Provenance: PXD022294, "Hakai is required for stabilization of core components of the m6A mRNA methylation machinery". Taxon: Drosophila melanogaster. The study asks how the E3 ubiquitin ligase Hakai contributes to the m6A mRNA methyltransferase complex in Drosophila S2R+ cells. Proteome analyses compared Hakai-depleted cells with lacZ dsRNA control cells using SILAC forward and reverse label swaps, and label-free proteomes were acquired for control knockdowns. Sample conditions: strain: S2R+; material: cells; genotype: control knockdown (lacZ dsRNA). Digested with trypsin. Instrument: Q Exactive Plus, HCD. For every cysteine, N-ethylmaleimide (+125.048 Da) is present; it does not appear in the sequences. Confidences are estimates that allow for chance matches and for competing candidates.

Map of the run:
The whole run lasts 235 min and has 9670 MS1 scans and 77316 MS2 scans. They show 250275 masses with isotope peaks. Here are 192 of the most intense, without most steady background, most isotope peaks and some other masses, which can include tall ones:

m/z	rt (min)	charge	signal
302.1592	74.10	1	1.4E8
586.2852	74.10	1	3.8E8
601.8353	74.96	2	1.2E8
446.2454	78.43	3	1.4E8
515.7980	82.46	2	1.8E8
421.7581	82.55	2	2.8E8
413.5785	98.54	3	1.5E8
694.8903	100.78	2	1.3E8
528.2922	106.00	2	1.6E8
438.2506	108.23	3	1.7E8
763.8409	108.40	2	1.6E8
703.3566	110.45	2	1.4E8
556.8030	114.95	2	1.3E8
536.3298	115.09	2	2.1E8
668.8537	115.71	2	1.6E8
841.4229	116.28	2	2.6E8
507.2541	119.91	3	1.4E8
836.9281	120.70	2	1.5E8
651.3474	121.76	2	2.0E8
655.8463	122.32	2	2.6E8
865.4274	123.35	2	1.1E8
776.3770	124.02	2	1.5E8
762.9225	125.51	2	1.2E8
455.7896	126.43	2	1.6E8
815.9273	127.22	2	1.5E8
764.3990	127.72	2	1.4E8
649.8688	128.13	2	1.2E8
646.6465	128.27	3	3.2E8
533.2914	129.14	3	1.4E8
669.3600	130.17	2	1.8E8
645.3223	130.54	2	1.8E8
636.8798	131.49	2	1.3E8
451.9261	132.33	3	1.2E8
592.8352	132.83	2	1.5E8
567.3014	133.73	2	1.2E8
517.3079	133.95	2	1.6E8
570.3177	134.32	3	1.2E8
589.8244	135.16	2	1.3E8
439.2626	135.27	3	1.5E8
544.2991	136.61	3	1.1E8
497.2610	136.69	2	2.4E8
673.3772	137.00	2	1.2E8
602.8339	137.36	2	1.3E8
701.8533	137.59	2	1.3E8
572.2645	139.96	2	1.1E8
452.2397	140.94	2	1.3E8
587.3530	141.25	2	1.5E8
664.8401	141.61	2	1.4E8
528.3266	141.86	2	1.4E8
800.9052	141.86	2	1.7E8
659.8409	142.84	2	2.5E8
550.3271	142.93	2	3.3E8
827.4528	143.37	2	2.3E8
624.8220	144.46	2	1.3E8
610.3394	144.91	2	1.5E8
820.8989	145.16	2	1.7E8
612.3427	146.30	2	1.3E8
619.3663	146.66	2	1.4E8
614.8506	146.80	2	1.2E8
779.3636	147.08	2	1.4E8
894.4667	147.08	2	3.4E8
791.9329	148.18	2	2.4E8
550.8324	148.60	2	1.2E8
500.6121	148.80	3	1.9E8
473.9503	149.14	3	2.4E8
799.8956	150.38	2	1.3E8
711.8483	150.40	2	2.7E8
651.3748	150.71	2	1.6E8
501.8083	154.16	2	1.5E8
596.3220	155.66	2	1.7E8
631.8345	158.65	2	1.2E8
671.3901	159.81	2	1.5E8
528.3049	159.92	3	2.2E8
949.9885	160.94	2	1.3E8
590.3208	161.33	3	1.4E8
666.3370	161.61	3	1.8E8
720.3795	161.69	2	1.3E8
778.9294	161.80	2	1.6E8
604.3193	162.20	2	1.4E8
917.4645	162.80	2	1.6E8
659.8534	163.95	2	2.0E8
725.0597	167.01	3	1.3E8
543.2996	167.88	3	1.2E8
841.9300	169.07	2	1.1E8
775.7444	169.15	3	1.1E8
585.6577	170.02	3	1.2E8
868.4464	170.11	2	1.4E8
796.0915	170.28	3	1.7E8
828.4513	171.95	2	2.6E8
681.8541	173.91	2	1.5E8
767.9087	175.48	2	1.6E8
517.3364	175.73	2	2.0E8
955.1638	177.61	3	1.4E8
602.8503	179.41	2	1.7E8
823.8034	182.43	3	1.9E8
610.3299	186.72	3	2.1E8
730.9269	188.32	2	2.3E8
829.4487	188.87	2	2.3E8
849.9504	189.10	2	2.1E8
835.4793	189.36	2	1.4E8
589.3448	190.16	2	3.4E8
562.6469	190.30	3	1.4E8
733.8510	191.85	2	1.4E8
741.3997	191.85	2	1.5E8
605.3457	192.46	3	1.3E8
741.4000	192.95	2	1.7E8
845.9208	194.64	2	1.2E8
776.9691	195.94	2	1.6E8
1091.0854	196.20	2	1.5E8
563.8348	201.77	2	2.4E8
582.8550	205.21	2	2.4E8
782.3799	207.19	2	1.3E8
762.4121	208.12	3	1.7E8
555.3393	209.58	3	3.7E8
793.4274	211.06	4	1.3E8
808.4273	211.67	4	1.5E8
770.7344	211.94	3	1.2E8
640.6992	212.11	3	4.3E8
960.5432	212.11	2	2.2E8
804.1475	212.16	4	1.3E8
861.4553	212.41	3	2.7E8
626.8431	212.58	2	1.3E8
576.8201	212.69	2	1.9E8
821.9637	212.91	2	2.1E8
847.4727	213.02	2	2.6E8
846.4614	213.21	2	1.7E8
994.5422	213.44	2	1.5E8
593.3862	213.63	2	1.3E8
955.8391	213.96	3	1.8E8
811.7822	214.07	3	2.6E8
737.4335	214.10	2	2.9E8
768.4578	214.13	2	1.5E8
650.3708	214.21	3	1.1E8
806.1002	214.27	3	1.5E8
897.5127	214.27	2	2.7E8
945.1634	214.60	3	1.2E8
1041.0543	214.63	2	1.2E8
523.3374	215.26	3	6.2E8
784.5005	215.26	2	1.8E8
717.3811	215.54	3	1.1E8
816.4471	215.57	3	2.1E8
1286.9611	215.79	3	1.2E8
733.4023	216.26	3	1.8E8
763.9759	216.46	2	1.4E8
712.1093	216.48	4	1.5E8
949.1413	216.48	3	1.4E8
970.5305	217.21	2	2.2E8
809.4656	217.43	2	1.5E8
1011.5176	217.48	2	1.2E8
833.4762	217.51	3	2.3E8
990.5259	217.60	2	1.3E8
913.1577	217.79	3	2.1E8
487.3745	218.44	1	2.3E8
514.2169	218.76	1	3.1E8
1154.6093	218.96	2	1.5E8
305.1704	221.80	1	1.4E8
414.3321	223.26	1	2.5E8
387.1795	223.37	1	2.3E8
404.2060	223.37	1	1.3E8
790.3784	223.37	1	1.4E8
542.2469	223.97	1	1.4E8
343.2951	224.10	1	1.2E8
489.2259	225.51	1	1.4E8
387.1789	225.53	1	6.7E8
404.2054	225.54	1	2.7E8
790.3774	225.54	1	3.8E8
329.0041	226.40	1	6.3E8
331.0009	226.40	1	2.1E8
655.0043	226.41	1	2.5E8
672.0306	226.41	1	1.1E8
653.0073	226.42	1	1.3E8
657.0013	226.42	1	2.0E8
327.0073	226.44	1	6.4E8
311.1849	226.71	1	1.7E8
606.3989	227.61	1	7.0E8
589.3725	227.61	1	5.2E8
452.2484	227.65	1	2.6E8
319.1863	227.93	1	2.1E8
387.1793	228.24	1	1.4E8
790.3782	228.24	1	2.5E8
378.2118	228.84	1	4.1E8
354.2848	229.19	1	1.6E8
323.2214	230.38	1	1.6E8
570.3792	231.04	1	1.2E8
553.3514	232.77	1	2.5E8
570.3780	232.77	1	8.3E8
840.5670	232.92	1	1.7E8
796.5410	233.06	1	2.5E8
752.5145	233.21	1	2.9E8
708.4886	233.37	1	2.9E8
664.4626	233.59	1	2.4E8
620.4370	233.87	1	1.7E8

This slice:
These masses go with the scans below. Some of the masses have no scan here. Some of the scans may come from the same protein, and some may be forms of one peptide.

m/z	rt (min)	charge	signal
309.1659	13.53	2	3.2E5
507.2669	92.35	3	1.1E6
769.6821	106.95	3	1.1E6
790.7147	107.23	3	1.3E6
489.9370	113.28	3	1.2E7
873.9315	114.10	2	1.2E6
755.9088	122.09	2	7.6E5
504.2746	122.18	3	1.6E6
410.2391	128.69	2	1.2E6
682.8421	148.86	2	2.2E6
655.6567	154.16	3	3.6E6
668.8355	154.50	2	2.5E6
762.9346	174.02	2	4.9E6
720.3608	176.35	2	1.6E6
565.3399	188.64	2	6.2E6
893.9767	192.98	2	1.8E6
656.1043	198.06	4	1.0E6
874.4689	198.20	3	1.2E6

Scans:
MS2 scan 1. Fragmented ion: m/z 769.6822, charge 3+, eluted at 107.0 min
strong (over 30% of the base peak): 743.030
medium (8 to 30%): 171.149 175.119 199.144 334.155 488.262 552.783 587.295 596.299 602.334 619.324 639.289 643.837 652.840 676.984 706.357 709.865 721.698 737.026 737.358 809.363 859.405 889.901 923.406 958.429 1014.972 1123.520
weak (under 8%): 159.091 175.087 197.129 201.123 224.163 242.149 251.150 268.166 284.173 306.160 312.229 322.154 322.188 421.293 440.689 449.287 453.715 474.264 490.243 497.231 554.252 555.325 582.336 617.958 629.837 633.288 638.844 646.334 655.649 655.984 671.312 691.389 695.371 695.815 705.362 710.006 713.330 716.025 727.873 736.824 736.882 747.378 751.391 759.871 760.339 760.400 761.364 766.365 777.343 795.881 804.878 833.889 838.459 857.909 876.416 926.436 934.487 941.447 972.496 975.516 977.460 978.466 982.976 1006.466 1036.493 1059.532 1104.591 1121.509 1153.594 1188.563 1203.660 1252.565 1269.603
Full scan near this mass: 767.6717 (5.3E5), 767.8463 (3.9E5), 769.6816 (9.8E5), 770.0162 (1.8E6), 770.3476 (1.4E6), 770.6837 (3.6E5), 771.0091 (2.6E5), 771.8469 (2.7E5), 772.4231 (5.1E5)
Putative IDs: unidentified

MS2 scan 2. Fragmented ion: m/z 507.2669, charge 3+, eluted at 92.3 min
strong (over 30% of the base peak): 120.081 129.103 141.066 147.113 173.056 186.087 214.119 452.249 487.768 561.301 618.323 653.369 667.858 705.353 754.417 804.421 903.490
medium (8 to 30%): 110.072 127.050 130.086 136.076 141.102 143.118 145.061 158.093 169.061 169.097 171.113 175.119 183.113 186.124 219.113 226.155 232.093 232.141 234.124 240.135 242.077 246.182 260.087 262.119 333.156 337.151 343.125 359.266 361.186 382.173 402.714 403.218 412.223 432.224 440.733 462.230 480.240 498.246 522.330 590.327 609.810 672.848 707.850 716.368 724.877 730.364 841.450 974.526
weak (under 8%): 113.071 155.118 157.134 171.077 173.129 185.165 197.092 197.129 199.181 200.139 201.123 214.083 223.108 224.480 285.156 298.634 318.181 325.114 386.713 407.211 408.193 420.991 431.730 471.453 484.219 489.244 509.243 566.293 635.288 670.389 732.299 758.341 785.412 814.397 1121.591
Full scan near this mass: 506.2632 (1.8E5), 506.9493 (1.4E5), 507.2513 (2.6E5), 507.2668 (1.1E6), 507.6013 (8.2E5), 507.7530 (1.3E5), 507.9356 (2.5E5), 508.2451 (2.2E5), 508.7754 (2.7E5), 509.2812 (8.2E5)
Putative IDs:
1) ANVNFAVVDKTEGR, probability 0.99
Protein: GH01043p (Dmel\CG8064, Q9VE98)
Marked peaks:
- imm. F, 120.08
- AV-CO internal, 143.12
- a2+, 158.09
- b2-NH3+, 169.06
- AV internal, 171.11
- y1+, 175.12
- b2+, 186.09
- NV-CO internal, 186.12
- NV internal, 214.12
- FA internal, 219.11
- y4-NH3++, 223.11
- y2+, 232.14
- NF-CO internal, 234.12
- NF internal, 262.12
- b3+, 285.16
- FAV internal, 318.18
- NFA internal, 333.16
- y3+, 361.19
- b4-NH3+, 382.17
- y7++, 402.71
- VNFA internal, 432.22
- y8++, 452.25
- y4+, 462.23
- y9++, 487.77
- y10++, 561.30
- y5+, 590.33
- y11-NH3++, 609.81
- y11++, 618.32
- y12++, 667.86
- y6+, 705.35
- b7+, 716.37
- y13++, 724.88
- y7+, 804.42
- y8+, 903.49
- y9+, 974.53
- y10+, 1121.59

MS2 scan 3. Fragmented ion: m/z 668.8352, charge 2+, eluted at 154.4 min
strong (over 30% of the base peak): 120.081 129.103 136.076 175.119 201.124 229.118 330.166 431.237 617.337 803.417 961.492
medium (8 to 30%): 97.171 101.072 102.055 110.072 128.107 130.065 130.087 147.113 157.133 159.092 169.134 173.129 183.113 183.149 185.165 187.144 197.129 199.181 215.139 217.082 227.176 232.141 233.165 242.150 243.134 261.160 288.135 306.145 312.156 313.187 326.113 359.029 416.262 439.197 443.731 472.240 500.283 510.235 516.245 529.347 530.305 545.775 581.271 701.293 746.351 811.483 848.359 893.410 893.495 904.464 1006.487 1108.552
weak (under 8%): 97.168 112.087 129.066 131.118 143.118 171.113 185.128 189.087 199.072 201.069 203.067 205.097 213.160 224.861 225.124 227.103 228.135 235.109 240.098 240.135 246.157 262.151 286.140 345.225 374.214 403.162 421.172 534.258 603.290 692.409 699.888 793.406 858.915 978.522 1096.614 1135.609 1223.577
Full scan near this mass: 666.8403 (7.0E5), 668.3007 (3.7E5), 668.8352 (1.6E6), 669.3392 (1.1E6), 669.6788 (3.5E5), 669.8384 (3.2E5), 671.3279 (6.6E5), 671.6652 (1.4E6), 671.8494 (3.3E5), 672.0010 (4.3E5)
Putative IDs:
1) LDFGTWSVGQAR, probability 0.99
Protein: Transmembrane protein 131 homolog (Tmem131, Q9V7H4)
Marked peaks:
- imm. Q, 101.07
- imm. R-NH3, 112.09
- imm. F, 120.08
- imm. W, 159.09
- y1+, 175.12
- a2+, 201.12
- b2+, 229.12
- y2+, 246.16
- FGT-H2O internal, 288.14
- FGT internal, 306.15
- y3+, 374.21
- DFGT internal, 421.17
- y4+, 431.24
- y8-H2O++, 443.73
- y9-H2O++, 472.24
- b5-H2O+, 516.25
- y5+, 530.31
- b5+, 534.26
- y10-H2O++, 545.78
- y11-H2O++, 603.29
- y6+, 617.34
- y7+, 803.42
- y8+, 904.46
- y9+, 961.49
- y10+, 1108.55
- y11+, 1223.58
Probably mixed in: LSELSNYIALGR, 2+, precursor 668.37. Ions: y2+ 232.14, b3+ 330.17, y3+ 345.23, y4+ 416.26, y5+ 529.35, y6+ 692.41, y10+ 1135.61

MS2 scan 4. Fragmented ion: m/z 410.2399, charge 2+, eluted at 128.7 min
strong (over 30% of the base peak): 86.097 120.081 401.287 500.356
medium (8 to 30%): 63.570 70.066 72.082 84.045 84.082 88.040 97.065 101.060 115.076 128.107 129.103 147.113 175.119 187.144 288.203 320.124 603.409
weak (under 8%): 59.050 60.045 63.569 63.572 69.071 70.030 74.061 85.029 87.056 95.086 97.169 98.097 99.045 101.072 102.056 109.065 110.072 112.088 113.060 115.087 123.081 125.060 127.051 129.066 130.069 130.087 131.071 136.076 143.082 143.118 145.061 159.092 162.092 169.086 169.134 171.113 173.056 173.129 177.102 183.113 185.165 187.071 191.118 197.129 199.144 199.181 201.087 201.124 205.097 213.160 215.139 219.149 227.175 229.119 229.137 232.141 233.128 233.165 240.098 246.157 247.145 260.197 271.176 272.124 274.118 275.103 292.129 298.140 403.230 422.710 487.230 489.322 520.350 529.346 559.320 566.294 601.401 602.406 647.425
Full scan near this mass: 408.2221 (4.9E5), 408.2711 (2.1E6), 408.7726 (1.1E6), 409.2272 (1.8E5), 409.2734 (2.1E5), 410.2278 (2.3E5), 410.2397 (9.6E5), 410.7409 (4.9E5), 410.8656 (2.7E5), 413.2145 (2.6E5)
Putative IDs:
1) DGFVILR, probability 0.98
Protein: Transmembrane protein 131 homolog (Tmem131, Q9V7H4)
Marked peaks:
- imm. V, 72.08
- imm. L/I, 86.10
- a1+, 88.04
- imm. R-NH3, 112.09
- imm. F, 120.08
- a2+, 145.06
- b2+, 173.06
- y1+, 175.12
- GF-CO internal, 177.10
- VI-CO internal, 185.17
- IL-CO internal, 199.18
- GF internal, 205.10
- VI internal, 213.16
- FV-CO internal, 219.15
- IL internal, 227.18
- FV internal, 247.15
- y2-NH3+, 271.18
- y2+, 288.20
- a3+, 292.13
- b3+, 320.12
- y3+, 401.29
- y4+, 500.36
- y5+, 647.43

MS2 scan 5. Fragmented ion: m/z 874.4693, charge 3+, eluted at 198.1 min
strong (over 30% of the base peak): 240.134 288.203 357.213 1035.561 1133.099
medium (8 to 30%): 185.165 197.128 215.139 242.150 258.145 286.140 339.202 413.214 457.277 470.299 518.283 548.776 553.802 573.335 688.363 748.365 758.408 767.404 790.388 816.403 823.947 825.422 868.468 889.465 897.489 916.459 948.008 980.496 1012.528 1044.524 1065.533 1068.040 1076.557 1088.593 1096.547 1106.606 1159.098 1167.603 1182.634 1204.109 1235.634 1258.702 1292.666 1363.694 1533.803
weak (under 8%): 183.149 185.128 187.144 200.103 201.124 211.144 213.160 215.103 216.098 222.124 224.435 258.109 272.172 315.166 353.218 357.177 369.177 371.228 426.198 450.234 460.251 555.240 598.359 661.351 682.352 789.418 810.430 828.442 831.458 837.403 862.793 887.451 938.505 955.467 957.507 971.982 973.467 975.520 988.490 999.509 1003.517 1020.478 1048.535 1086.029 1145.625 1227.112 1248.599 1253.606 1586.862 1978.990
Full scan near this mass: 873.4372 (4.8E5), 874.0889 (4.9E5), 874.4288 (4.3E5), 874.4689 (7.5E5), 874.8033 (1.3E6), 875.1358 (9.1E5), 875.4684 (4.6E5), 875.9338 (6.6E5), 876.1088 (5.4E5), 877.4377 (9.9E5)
Putative IDs:
1) EKVLQETFLGLQEAPIHDLGDLR, probability 0.99
Protein: Transmembrane protein 131 homolog (Tmem131, Q9V7H4)
Marked peaks:
- PI-CO internal, 183.15
- VL-CO internal, 185.17
- PI internal, 211.14
- VL internal, 213.16
- b2-H2O+, 240.13
- LQ internal, 242.15
- QE internal, 258.11
- b2+, 258.15
- DLG internal, 286.14
- y2+, 288.20
- b3-H2O+, 339.20
- b3+, 357.21
- y7++, 413.21
- QEAP internal, 426.20
- y4+, 460.25
- b4+, 470.30
- y9++, 518.28
- y10++, 553.80
- y5+, 573.34
- b5+, 598.36
- y12++, 682.35
- y6+, 688.36
- b13++, 758.41
- y14++, 767.40
- b7-H2O+, 810.43
- y15++, 823.95
- y7+, 825.42
- b7+, 828.44
- y22+++, 831.46
- precursor-H2O+++, 868.47
- y16++, 897.49
- y8+, 938.51
- y17++, 948.01
- b8-H2O+, 957.51
- b8+, 975.52
- y18-H2O++, 1003.52
- y18++, 1012.53
- y9+, 1035.56
- y19-NH3++, 1068.04
- y19++, 1076.56
- b9+, 1088.59
- y10+, 1106.61
- y20++, 1133.10
- b10+, 1145.63
- b21-NH3++, 1159.10
- b21++, 1167.60
- y21++, 1182.63
- y11+, 1235.63
- b11+, 1258.70
- y12+, 1363.69
- y14+, 1533.80

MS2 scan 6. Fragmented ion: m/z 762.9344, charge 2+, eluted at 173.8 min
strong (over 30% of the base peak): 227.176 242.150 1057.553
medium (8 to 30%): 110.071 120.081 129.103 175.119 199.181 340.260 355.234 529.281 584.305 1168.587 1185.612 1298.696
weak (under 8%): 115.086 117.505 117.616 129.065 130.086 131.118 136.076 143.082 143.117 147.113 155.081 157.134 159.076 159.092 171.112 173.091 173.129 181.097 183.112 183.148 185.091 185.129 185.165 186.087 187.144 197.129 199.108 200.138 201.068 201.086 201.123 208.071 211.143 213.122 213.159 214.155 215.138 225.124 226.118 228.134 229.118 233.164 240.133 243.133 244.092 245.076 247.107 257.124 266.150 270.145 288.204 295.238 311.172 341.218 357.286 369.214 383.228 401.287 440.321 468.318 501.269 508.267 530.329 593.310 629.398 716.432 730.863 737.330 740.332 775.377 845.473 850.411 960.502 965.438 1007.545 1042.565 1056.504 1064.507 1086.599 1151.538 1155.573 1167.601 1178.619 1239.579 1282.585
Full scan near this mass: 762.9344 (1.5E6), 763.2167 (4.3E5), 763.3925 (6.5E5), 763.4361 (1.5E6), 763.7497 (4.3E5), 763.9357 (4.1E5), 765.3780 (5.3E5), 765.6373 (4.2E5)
Putative IDs:
1) ILIQPDESVELLR, probability 0.99
Protein: Transmembrane protein 131 homolog (Tmem131, Q9V7H4)
Marked peaks:
- y1+, 175.12
- a2+, 199.18
- VE-CO internal, 201.12
- IQ-CO internal, 214.16
- EL-CO internal, 215.14
- EL-H2O internal, 225.12
- QP internal, 226.12
- b2+, 227.18
- VE internal, 229.12
- IQ internal, 242.15
- EL internal, 243.13
- DE internal, 245.08
- y2+, 288.20
- b3+, 340.26
- LIQ internal, 355.23
- y3+, 401.29
- a4+, 440.32
- b4+, 468.32
- y9++, 529.28
- y4+, 530.33
- y10-H2O++, 584.31
- y10++, 593.31
- y5+, 629.40
- y6+, 716.43
- y7+, 845.47
- y8+, 960.50
- y9+, 1057.55
- y10-H2O+, 1167.60
- y10-NH3+, 1168.59
- y10+, 1185.61
- y11+, 1298.70

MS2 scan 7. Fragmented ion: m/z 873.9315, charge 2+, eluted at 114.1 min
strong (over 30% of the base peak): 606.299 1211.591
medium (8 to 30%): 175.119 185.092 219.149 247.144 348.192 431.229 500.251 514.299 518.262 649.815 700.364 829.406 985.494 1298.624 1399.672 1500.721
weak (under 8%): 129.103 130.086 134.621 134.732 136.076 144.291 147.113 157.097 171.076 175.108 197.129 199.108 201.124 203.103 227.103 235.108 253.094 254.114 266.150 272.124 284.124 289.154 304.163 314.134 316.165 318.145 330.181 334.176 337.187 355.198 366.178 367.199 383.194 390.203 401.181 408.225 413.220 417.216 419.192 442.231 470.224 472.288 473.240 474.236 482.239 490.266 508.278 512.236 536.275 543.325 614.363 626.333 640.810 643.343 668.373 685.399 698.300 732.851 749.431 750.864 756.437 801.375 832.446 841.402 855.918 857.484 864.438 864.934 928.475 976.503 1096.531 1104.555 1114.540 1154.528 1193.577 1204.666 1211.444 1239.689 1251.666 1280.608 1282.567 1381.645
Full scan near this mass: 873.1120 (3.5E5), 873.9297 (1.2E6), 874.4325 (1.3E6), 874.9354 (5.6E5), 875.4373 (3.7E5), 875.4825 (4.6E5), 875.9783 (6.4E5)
Putative IDs:
1) FVTTSPEGVEGEPLER, probability 0.99
Protein: Transmembrane protein 131 homolog (Tmem131, Q9V7H4)
Marked peaks:
- GV-CO internal, 129.10
- GV internal, 157.10
- TT-CO internal, 175.11
- y1+, 175.12
- SP internal, 185.09
- PE-CO internal, 199.11
- VT internal, 201.12
- TT internal, 203.10
- a2+, 219.15
- PE internal, 227.10
- b2+, 247.14
- PEG internal, 284.12
- y2+, 304.16
- SPE internal, 314.13
- b3-H2O+, 330.18
- b3+, 348.19
- PEGV internal, 383.19
- b4-H2O+, 431.23
- a5+, 508.28
- PEGVE internal, 512.24
- y4+, 514.30
- b5-H2O+, 518.26
- b5+, 536.28
- y11++, 606.30
- y12-H2O++, 640.81
- y5+, 643.34
- y12++, 649.82
- y6+, 700.36
- y14++, 750.86
- b8-H2O+, 801.38
- y7+, 829.41
- precursor-H2O++, 864.93
- y8+, 928.48
- y9+, 985.49
- y10-H2O+, 1096.53
- y10+, 1114.54
- y11-H2O+, 1193.58
- y11+, 1211.59
- y12-H2O+, 1280.61
- y12+, 1298.62
- y13+, 1399.67
- y14+, 1500.72

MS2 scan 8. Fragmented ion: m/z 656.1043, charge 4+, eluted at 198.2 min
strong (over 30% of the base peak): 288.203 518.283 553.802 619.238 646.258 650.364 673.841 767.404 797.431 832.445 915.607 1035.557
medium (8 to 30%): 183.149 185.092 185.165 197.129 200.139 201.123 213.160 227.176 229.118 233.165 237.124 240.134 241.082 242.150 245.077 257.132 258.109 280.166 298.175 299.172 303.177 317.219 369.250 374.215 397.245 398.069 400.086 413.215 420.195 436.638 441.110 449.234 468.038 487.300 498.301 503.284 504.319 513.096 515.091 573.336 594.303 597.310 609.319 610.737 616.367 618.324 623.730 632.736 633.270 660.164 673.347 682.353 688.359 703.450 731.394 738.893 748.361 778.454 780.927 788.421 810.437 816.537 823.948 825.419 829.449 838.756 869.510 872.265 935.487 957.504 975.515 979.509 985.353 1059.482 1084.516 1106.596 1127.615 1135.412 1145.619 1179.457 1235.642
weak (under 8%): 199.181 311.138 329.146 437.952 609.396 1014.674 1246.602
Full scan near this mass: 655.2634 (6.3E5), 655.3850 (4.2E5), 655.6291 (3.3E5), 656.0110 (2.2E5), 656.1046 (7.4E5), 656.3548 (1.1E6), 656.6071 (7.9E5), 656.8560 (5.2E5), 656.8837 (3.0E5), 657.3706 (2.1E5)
The same neutral mass as scan 5, at another charge and at about the same time. The peaks in common include scan 5's y9+, y9++, y10+, y10++, y11+, y12++, y14++ and y15++.
Putative IDs:
1) EKVLQETFLGLQEAPIHDLGDLR, probability 0.99
Protein: Transmembrane protein 131 homolog (Tmem131, Q9V7H4)
Marked peaks:
- b2-H2O+, 240.13
- y2+, 288.20
- GLQ internal, 299.17
- QEA-H2O internal, 311.14
- QEA internal, 329.15
- y7++, 413.22
- y9++, 518.28
- y10++, 553.80
- y5+, 573.34
- y11-H2O++, 609.32
- y11++, 618.32
- y12-H2O++, 673.35
- y12-NH3++, 673.84
- y12++, 682.35
- y6+, 688.36
- y13++, 738.89
- y14++, 767.40
- b7-H2O+, 810.44
- y15++, 823.95
- y7+, 825.42
- b8-H2O+, 957.50
- b8+, 975.52
- y9+, 1035.56
- y10+, 1106.60
- b10-H2O+, 1127.62
- b10+, 1145.62
- y11+, 1235.64

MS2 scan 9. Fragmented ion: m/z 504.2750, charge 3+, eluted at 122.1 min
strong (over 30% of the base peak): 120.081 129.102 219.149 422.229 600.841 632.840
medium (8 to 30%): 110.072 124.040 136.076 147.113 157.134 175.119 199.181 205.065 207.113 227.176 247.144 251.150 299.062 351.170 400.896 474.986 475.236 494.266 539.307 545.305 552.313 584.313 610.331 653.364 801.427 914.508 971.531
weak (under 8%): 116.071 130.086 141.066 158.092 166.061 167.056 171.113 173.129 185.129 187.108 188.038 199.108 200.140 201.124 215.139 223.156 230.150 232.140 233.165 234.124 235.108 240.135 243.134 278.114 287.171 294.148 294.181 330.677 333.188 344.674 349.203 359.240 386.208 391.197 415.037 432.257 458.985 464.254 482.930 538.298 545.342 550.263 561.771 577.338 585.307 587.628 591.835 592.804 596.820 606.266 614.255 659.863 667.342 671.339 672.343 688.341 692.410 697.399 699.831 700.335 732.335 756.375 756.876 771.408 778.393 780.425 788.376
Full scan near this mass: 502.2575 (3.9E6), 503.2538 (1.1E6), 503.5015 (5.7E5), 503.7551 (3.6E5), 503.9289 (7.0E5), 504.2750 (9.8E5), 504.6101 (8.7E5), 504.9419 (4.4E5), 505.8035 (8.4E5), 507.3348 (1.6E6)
Putative IDs:
1) FVPGDRYVLLGM(ox)K, probability 0.99
Protein: GH01043p (Dmel\CG8064, Q9VE98)
Marked peaks:
- imm. F, 120.08
- y1-H2O+, 129.10
- y1-NH3+, 130.09
- imm. Y, 136.08
- y1+, 147.11
- a2+, 219.15
- y2-CH4SO+, 230.15
- b2+, 247.14
- y3-CH4SO+, 287.17
- y2+, 294.15
- y3+, 351.17
- y11+++, 422.23
- y4+, 464.25
- y10-CH4SO++, 552.31
- y5+, 577.34
- y10++, 584.31
- y11-CH4SO++, 600.84
- y11++, 632.84
- b6+, 672.34
- PGDRYV internal, 688.34

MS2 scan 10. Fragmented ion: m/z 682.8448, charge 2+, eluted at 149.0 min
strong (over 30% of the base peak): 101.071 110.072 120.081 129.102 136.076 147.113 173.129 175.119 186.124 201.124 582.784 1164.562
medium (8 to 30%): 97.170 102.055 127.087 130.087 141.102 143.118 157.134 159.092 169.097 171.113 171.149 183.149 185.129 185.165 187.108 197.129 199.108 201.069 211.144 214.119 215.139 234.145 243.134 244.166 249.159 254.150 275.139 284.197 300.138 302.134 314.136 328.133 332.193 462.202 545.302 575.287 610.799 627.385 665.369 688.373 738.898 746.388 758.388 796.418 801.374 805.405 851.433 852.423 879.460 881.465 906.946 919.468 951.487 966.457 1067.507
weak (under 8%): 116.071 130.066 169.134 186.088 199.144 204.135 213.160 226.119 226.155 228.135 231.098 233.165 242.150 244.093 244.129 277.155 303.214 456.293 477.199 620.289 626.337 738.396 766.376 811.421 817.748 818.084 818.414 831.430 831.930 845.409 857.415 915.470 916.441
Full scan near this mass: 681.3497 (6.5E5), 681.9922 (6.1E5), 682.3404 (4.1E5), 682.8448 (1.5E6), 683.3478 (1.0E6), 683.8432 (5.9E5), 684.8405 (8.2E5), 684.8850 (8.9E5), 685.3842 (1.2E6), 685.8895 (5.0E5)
Putative IDs:
1) TVPTDYILCSK, probability 0.99
Protein: GH01043p (Dmel\CG8064, Q9VE98)
Marked peaks:
- y1-H2O+, 129.10
- y1-NH3+, 130.09
- imm. Y, 136.08
- y1+, 147.11
- a2+, 173.13
- b2+, 201.12
- y2+, 234.15
- PTD internal, 314.14
- y3+, 462.20
- PTDY internal, 477.20
- y4+, 575.29
- y9++, 582.78
- y5+, 688.37
- y6+, 851.43
- y7+, 966.46
- y8+, 1067.51
- y9+, 1164.56

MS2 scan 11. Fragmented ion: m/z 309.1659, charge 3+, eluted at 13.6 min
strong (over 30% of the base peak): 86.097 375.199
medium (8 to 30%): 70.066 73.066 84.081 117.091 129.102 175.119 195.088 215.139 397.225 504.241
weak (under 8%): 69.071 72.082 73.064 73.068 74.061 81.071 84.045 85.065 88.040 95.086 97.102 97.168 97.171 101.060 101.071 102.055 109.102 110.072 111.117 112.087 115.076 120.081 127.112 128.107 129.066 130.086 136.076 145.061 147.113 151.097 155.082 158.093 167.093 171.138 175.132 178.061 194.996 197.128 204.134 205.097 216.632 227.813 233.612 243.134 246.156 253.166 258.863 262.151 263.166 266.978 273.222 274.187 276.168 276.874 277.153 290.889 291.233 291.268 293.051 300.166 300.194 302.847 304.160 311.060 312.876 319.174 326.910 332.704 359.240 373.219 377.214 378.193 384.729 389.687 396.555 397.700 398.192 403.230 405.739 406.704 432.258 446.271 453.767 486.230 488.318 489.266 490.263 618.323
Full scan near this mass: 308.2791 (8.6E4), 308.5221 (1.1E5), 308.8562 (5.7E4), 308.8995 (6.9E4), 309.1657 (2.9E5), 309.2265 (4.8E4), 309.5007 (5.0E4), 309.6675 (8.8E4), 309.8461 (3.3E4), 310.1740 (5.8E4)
Putative IDs:
1) LGHQSEVR, probability 0.98
Protein: GH01043p (Dmel\CG8064, Q9VE98)
Marked peaks:
- imm. V, 72.08
- imm. E-H2O, 84.05
- imm. L/I, 86.10
- imm. Q, 101.07
- imm. E, 102.06
- imm. H, 110.07
- imm. R-NH3, 112.09
- y1-NH3+, 158.09
- y1+, 175.12
- y2+, 274.19
- y6++, 378.19
- y7-H2O++, 397.70
- y7-NH3++, 398.19
- y3+, 403.23
- y7++, 406.70
- y4+, 490.26
- y5+, 618.32

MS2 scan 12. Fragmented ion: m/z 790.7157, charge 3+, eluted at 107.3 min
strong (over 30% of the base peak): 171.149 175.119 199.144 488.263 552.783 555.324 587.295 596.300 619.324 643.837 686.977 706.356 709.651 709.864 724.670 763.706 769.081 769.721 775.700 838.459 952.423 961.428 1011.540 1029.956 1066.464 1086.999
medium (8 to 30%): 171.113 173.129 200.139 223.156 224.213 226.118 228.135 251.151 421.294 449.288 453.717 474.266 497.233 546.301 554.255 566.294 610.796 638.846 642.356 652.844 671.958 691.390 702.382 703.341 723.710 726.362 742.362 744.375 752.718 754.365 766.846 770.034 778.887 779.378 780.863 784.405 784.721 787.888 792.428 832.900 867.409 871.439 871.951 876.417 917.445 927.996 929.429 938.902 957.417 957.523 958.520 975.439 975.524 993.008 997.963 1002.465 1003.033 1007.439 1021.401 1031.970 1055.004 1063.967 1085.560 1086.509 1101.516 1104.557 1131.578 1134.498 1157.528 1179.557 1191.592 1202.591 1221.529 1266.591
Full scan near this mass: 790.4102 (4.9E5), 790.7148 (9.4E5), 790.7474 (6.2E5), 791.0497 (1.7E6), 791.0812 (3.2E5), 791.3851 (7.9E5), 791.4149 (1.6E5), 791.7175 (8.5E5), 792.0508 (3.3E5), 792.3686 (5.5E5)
Putative IDs: none found

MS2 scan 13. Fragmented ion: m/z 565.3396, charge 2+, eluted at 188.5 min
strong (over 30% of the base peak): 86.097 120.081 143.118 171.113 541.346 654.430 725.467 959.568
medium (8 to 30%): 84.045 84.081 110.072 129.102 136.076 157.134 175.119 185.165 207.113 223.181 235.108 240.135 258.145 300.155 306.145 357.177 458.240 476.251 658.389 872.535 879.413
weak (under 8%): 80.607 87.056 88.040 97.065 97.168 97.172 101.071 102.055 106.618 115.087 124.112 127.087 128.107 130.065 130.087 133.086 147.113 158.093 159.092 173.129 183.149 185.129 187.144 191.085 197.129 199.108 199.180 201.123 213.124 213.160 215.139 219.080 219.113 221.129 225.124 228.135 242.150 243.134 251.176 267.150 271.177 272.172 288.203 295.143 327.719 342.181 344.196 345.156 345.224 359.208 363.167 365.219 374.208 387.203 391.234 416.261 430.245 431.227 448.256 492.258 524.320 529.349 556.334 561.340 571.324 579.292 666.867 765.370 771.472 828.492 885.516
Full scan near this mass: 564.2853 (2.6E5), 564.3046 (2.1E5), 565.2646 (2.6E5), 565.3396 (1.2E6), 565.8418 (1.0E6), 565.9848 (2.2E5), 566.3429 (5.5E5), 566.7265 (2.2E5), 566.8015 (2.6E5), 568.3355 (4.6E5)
Putative IDs:
1) GISFALPVGLR, probability 0.99
Protein: Transmembrane protein 131 homolog (Tmem131, Q9V7H4)
Marked peaks:
- imm. L/I, 86.10
- imm. F, 120.08
- a2+, 143.12
- AL-CO internal, 157.13
- y1-NH3+, 158.09
- b2+, 171.11
- IS-CO internal, 173.13
- y1+, 175.12
- AL internal, 185.13
- PV internal, 197.13
- IS internal, 201.12
- SF-CO internal, 207.11
- FA internal, 219.11
- SF internal, 235.11
- b3-H2O+, 240.14
- b3+, 258.15
- y5++, 271.18
- y2+, 288.20
- SFA internal, 306.15
- y6++, 327.72
- y3+, 345.22
- b4-H2O+, 387.20
- a5+, 448.26
- b5-H2O+, 458.24
- b5+, 476.25
- y5-NH3+, 524.32
- y5+, 541.35
- precursor-H2O++, 556.33
- b6-H2O+, 571.32
- y6+, 654.43
- y7+, 725.47
- y8+, 872.54
- y9+, 959.57

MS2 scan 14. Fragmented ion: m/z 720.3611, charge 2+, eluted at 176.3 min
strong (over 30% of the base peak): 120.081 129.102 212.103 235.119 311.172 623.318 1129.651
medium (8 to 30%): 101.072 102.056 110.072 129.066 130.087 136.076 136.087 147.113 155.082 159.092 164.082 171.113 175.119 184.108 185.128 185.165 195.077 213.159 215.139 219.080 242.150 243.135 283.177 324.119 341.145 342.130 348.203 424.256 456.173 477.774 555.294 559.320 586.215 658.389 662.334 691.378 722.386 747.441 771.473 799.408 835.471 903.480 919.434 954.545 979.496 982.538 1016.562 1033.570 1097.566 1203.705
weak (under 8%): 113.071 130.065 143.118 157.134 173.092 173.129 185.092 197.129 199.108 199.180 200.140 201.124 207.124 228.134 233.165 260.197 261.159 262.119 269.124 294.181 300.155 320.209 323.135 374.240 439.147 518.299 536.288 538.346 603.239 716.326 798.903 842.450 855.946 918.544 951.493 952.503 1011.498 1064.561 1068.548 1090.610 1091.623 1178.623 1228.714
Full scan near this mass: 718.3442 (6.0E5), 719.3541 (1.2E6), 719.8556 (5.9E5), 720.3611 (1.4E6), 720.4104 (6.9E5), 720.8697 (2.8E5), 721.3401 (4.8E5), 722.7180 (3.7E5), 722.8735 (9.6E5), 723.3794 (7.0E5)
Putative IDs:
1) NPEDFLVSTLM(ox)R isolated at M+2, probability 0.99
Protein: GH01043p (Dmel\CG8064, Q9VE98)
Marked peaks:
- imm. E, 102.06
- imm. F, 120.08
- y1+, 175.12
- a2+, 184.11
- b2-NH3+, 195.08
- b2+, 212.10
- b3-H2O+, 323.14
- b3-NH3+, 324.12
- b3+, 341.15
- PED internal, 342.13
- b4-NH3+, 439.15
- b4+, 456.17
- y4+, 536.29
- y5-CH4SO+, 559.32
- b5-NH3+, 586.22
- b5+, 603.24
- y5+, 623.32
- y6-CH4SO+, 658.39
- y11++, 662.33
- b6+, 716.33
- y6+, 722.39
- y7-CH4SO+, 771.47
- y7+, 835.47
- y8-CH4SO+, 918.54
- y8+, 982.54
- y9-CH4SO+, 1033.57
- y9+, 1097.57

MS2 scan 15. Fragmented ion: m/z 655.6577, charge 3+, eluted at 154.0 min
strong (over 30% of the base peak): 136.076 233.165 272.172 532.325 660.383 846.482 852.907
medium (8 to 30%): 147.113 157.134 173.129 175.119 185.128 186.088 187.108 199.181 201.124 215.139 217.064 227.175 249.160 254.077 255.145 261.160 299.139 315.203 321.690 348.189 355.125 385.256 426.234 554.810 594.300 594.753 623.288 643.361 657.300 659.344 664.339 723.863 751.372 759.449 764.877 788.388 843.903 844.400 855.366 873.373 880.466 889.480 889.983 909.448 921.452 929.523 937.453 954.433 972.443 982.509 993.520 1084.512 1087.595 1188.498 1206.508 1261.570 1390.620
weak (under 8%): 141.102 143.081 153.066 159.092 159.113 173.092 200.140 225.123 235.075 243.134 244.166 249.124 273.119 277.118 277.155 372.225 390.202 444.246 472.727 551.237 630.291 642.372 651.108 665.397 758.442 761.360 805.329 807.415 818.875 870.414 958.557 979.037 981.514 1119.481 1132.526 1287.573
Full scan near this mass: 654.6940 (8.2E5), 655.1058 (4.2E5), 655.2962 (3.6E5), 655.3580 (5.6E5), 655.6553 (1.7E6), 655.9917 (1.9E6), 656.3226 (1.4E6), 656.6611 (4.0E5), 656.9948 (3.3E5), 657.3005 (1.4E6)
Putative IDs:
1) SIFAHDDSVM(ox)SVQFIPR, probability 0.99
Protein: GH01043p (Dmel\CG8064, Q9VE98)
Marked peaks:
- a2+, 173.13
- y1+, 175.12
- b2+, 201.12
- y2-NH3+, 255.15
- y2+, 272.17
- b3+, 348.19
- y3+, 385.26
- y4+, 532.33
- b10-H2O++, 551.24
- b11-H2O++, 594.75
- y5-NH3+, 643.36
- y5+, 660.38
- y6+, 759.45
- y7+, 846.48
- b8-H2O+, 855.37
- b8+, 873.37
- y8-CH4SO+, 929.52
- b9-H2O+, 954.43
- b9+, 972.44
- y8+, 993.52
- b10+, 1119.48
- b11-H2O+, 1188.50
- b11+, 1206.51
- b12-H2O+, 1287.57

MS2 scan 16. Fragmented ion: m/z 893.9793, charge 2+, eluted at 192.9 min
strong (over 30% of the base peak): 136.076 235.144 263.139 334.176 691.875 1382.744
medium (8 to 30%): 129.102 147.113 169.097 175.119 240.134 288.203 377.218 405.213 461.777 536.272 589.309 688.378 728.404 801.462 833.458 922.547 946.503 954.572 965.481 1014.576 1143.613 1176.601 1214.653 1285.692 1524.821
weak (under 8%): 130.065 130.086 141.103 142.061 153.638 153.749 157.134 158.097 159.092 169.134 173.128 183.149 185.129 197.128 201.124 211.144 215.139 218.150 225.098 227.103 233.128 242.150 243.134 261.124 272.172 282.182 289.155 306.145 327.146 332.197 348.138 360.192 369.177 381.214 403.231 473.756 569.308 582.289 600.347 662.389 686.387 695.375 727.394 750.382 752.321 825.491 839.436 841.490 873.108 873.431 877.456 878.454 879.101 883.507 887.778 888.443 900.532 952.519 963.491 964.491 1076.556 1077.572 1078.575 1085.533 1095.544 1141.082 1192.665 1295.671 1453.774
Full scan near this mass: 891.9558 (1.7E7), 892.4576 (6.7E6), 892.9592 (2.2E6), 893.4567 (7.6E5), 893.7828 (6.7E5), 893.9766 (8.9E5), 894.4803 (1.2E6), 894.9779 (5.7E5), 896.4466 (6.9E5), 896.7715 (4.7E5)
Putative IDs:
1) YVAAPAAENVIVWDLR, probability 0.99
Protein: GH01043p (Dmel\CG8064, Q9VE98)
Marked peaks:
- imm. Y, 136.08
- AP-CO internal, 141.10
- imm. W, 159.09
- AP internal, 169.10
- y1+, 175.12
- a2+, 235.14
- AAP internal, 240.13
- VAA internal, 242.15
- b2+, 263.14
- y2+, 288.20
- b3+, 334.18
- PAAE internal, 369.18
- a4+, 377.22
- y3+, 403.23
- b4+, 405.21
- PAAENV internal, 582.29
- y4+, 589.31
- y5+, 688.38
- y12++, 691.88
- y13++, 727.39
- y6+, 801.46
- y7-NH3+, 883.51
- y7+, 900.53
- y8+, 1014.58
- y9+, 1143.61
- y10+, 1214.65
- y11+, 1285.69
- y12+, 1382.74
- y13+, 1453.77
- y14+, 1524.82

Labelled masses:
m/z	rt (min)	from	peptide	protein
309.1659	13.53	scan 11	LGHQSEVR	GH01043p (Q9VE98)
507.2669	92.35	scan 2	ANVNFAVVDKTEGR	GH01043p (Q9VE98)
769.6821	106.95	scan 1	not assigned	-
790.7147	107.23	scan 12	not assigned	-
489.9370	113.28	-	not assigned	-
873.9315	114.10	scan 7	FVTTSPEGVEGEPLER	Tmem131
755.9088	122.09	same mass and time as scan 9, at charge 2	FVPGDRYVLLGM(ox)K	GH01043p (Q9VE98)
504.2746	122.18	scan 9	FVPGDRYVLLGM(ox)K	GH01043p (Q9VE98)
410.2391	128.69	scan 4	DGFVILR	Tmem131
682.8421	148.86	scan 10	TVPTDYILCSK	GH01043p (Q9VE98)
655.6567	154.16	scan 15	SIFAHDDSVM(ox)SVQFIPR	GH01043p (Q9VE98)
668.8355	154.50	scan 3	LDFGTWSVGQAR	Tmem131
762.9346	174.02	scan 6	ILIQPDESVELLR	Tmem131
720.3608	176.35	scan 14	NPEDFLVSTLM(ox)R isolated at M+2	GH01043p (Q9VE98)
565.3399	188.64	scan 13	GISFALPVGLR	Tmem131
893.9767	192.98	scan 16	YVAAPAAENVIVWDLR	GH01043p (Q9VE98)
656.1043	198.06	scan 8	EKVLQETFLGLQEAPIHDLGDLR	Tmem131
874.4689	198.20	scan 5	EKVLQETFLGLQEAPIHDLGDLR	Tmem131

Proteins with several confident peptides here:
- Scans 2, 9, 10, 11, 14, 15 and 16: 7 peptides of GH01043p (Dmel\CG8064, Q9VE98). These scans cover residues 24-53, 400-407, 439-462, 618-634 and 779-790 of its 922 residues.
- Scans 3, 4, 5, 6, 7, 8 and 13: 6 peptides of Transmembrane protein 131 homolog (Tmem131, Q9V7H4). These scans cover residues 33-55, 61-72, 376-391, 431-443, 515-521 and 656-666 of its 1567 residues.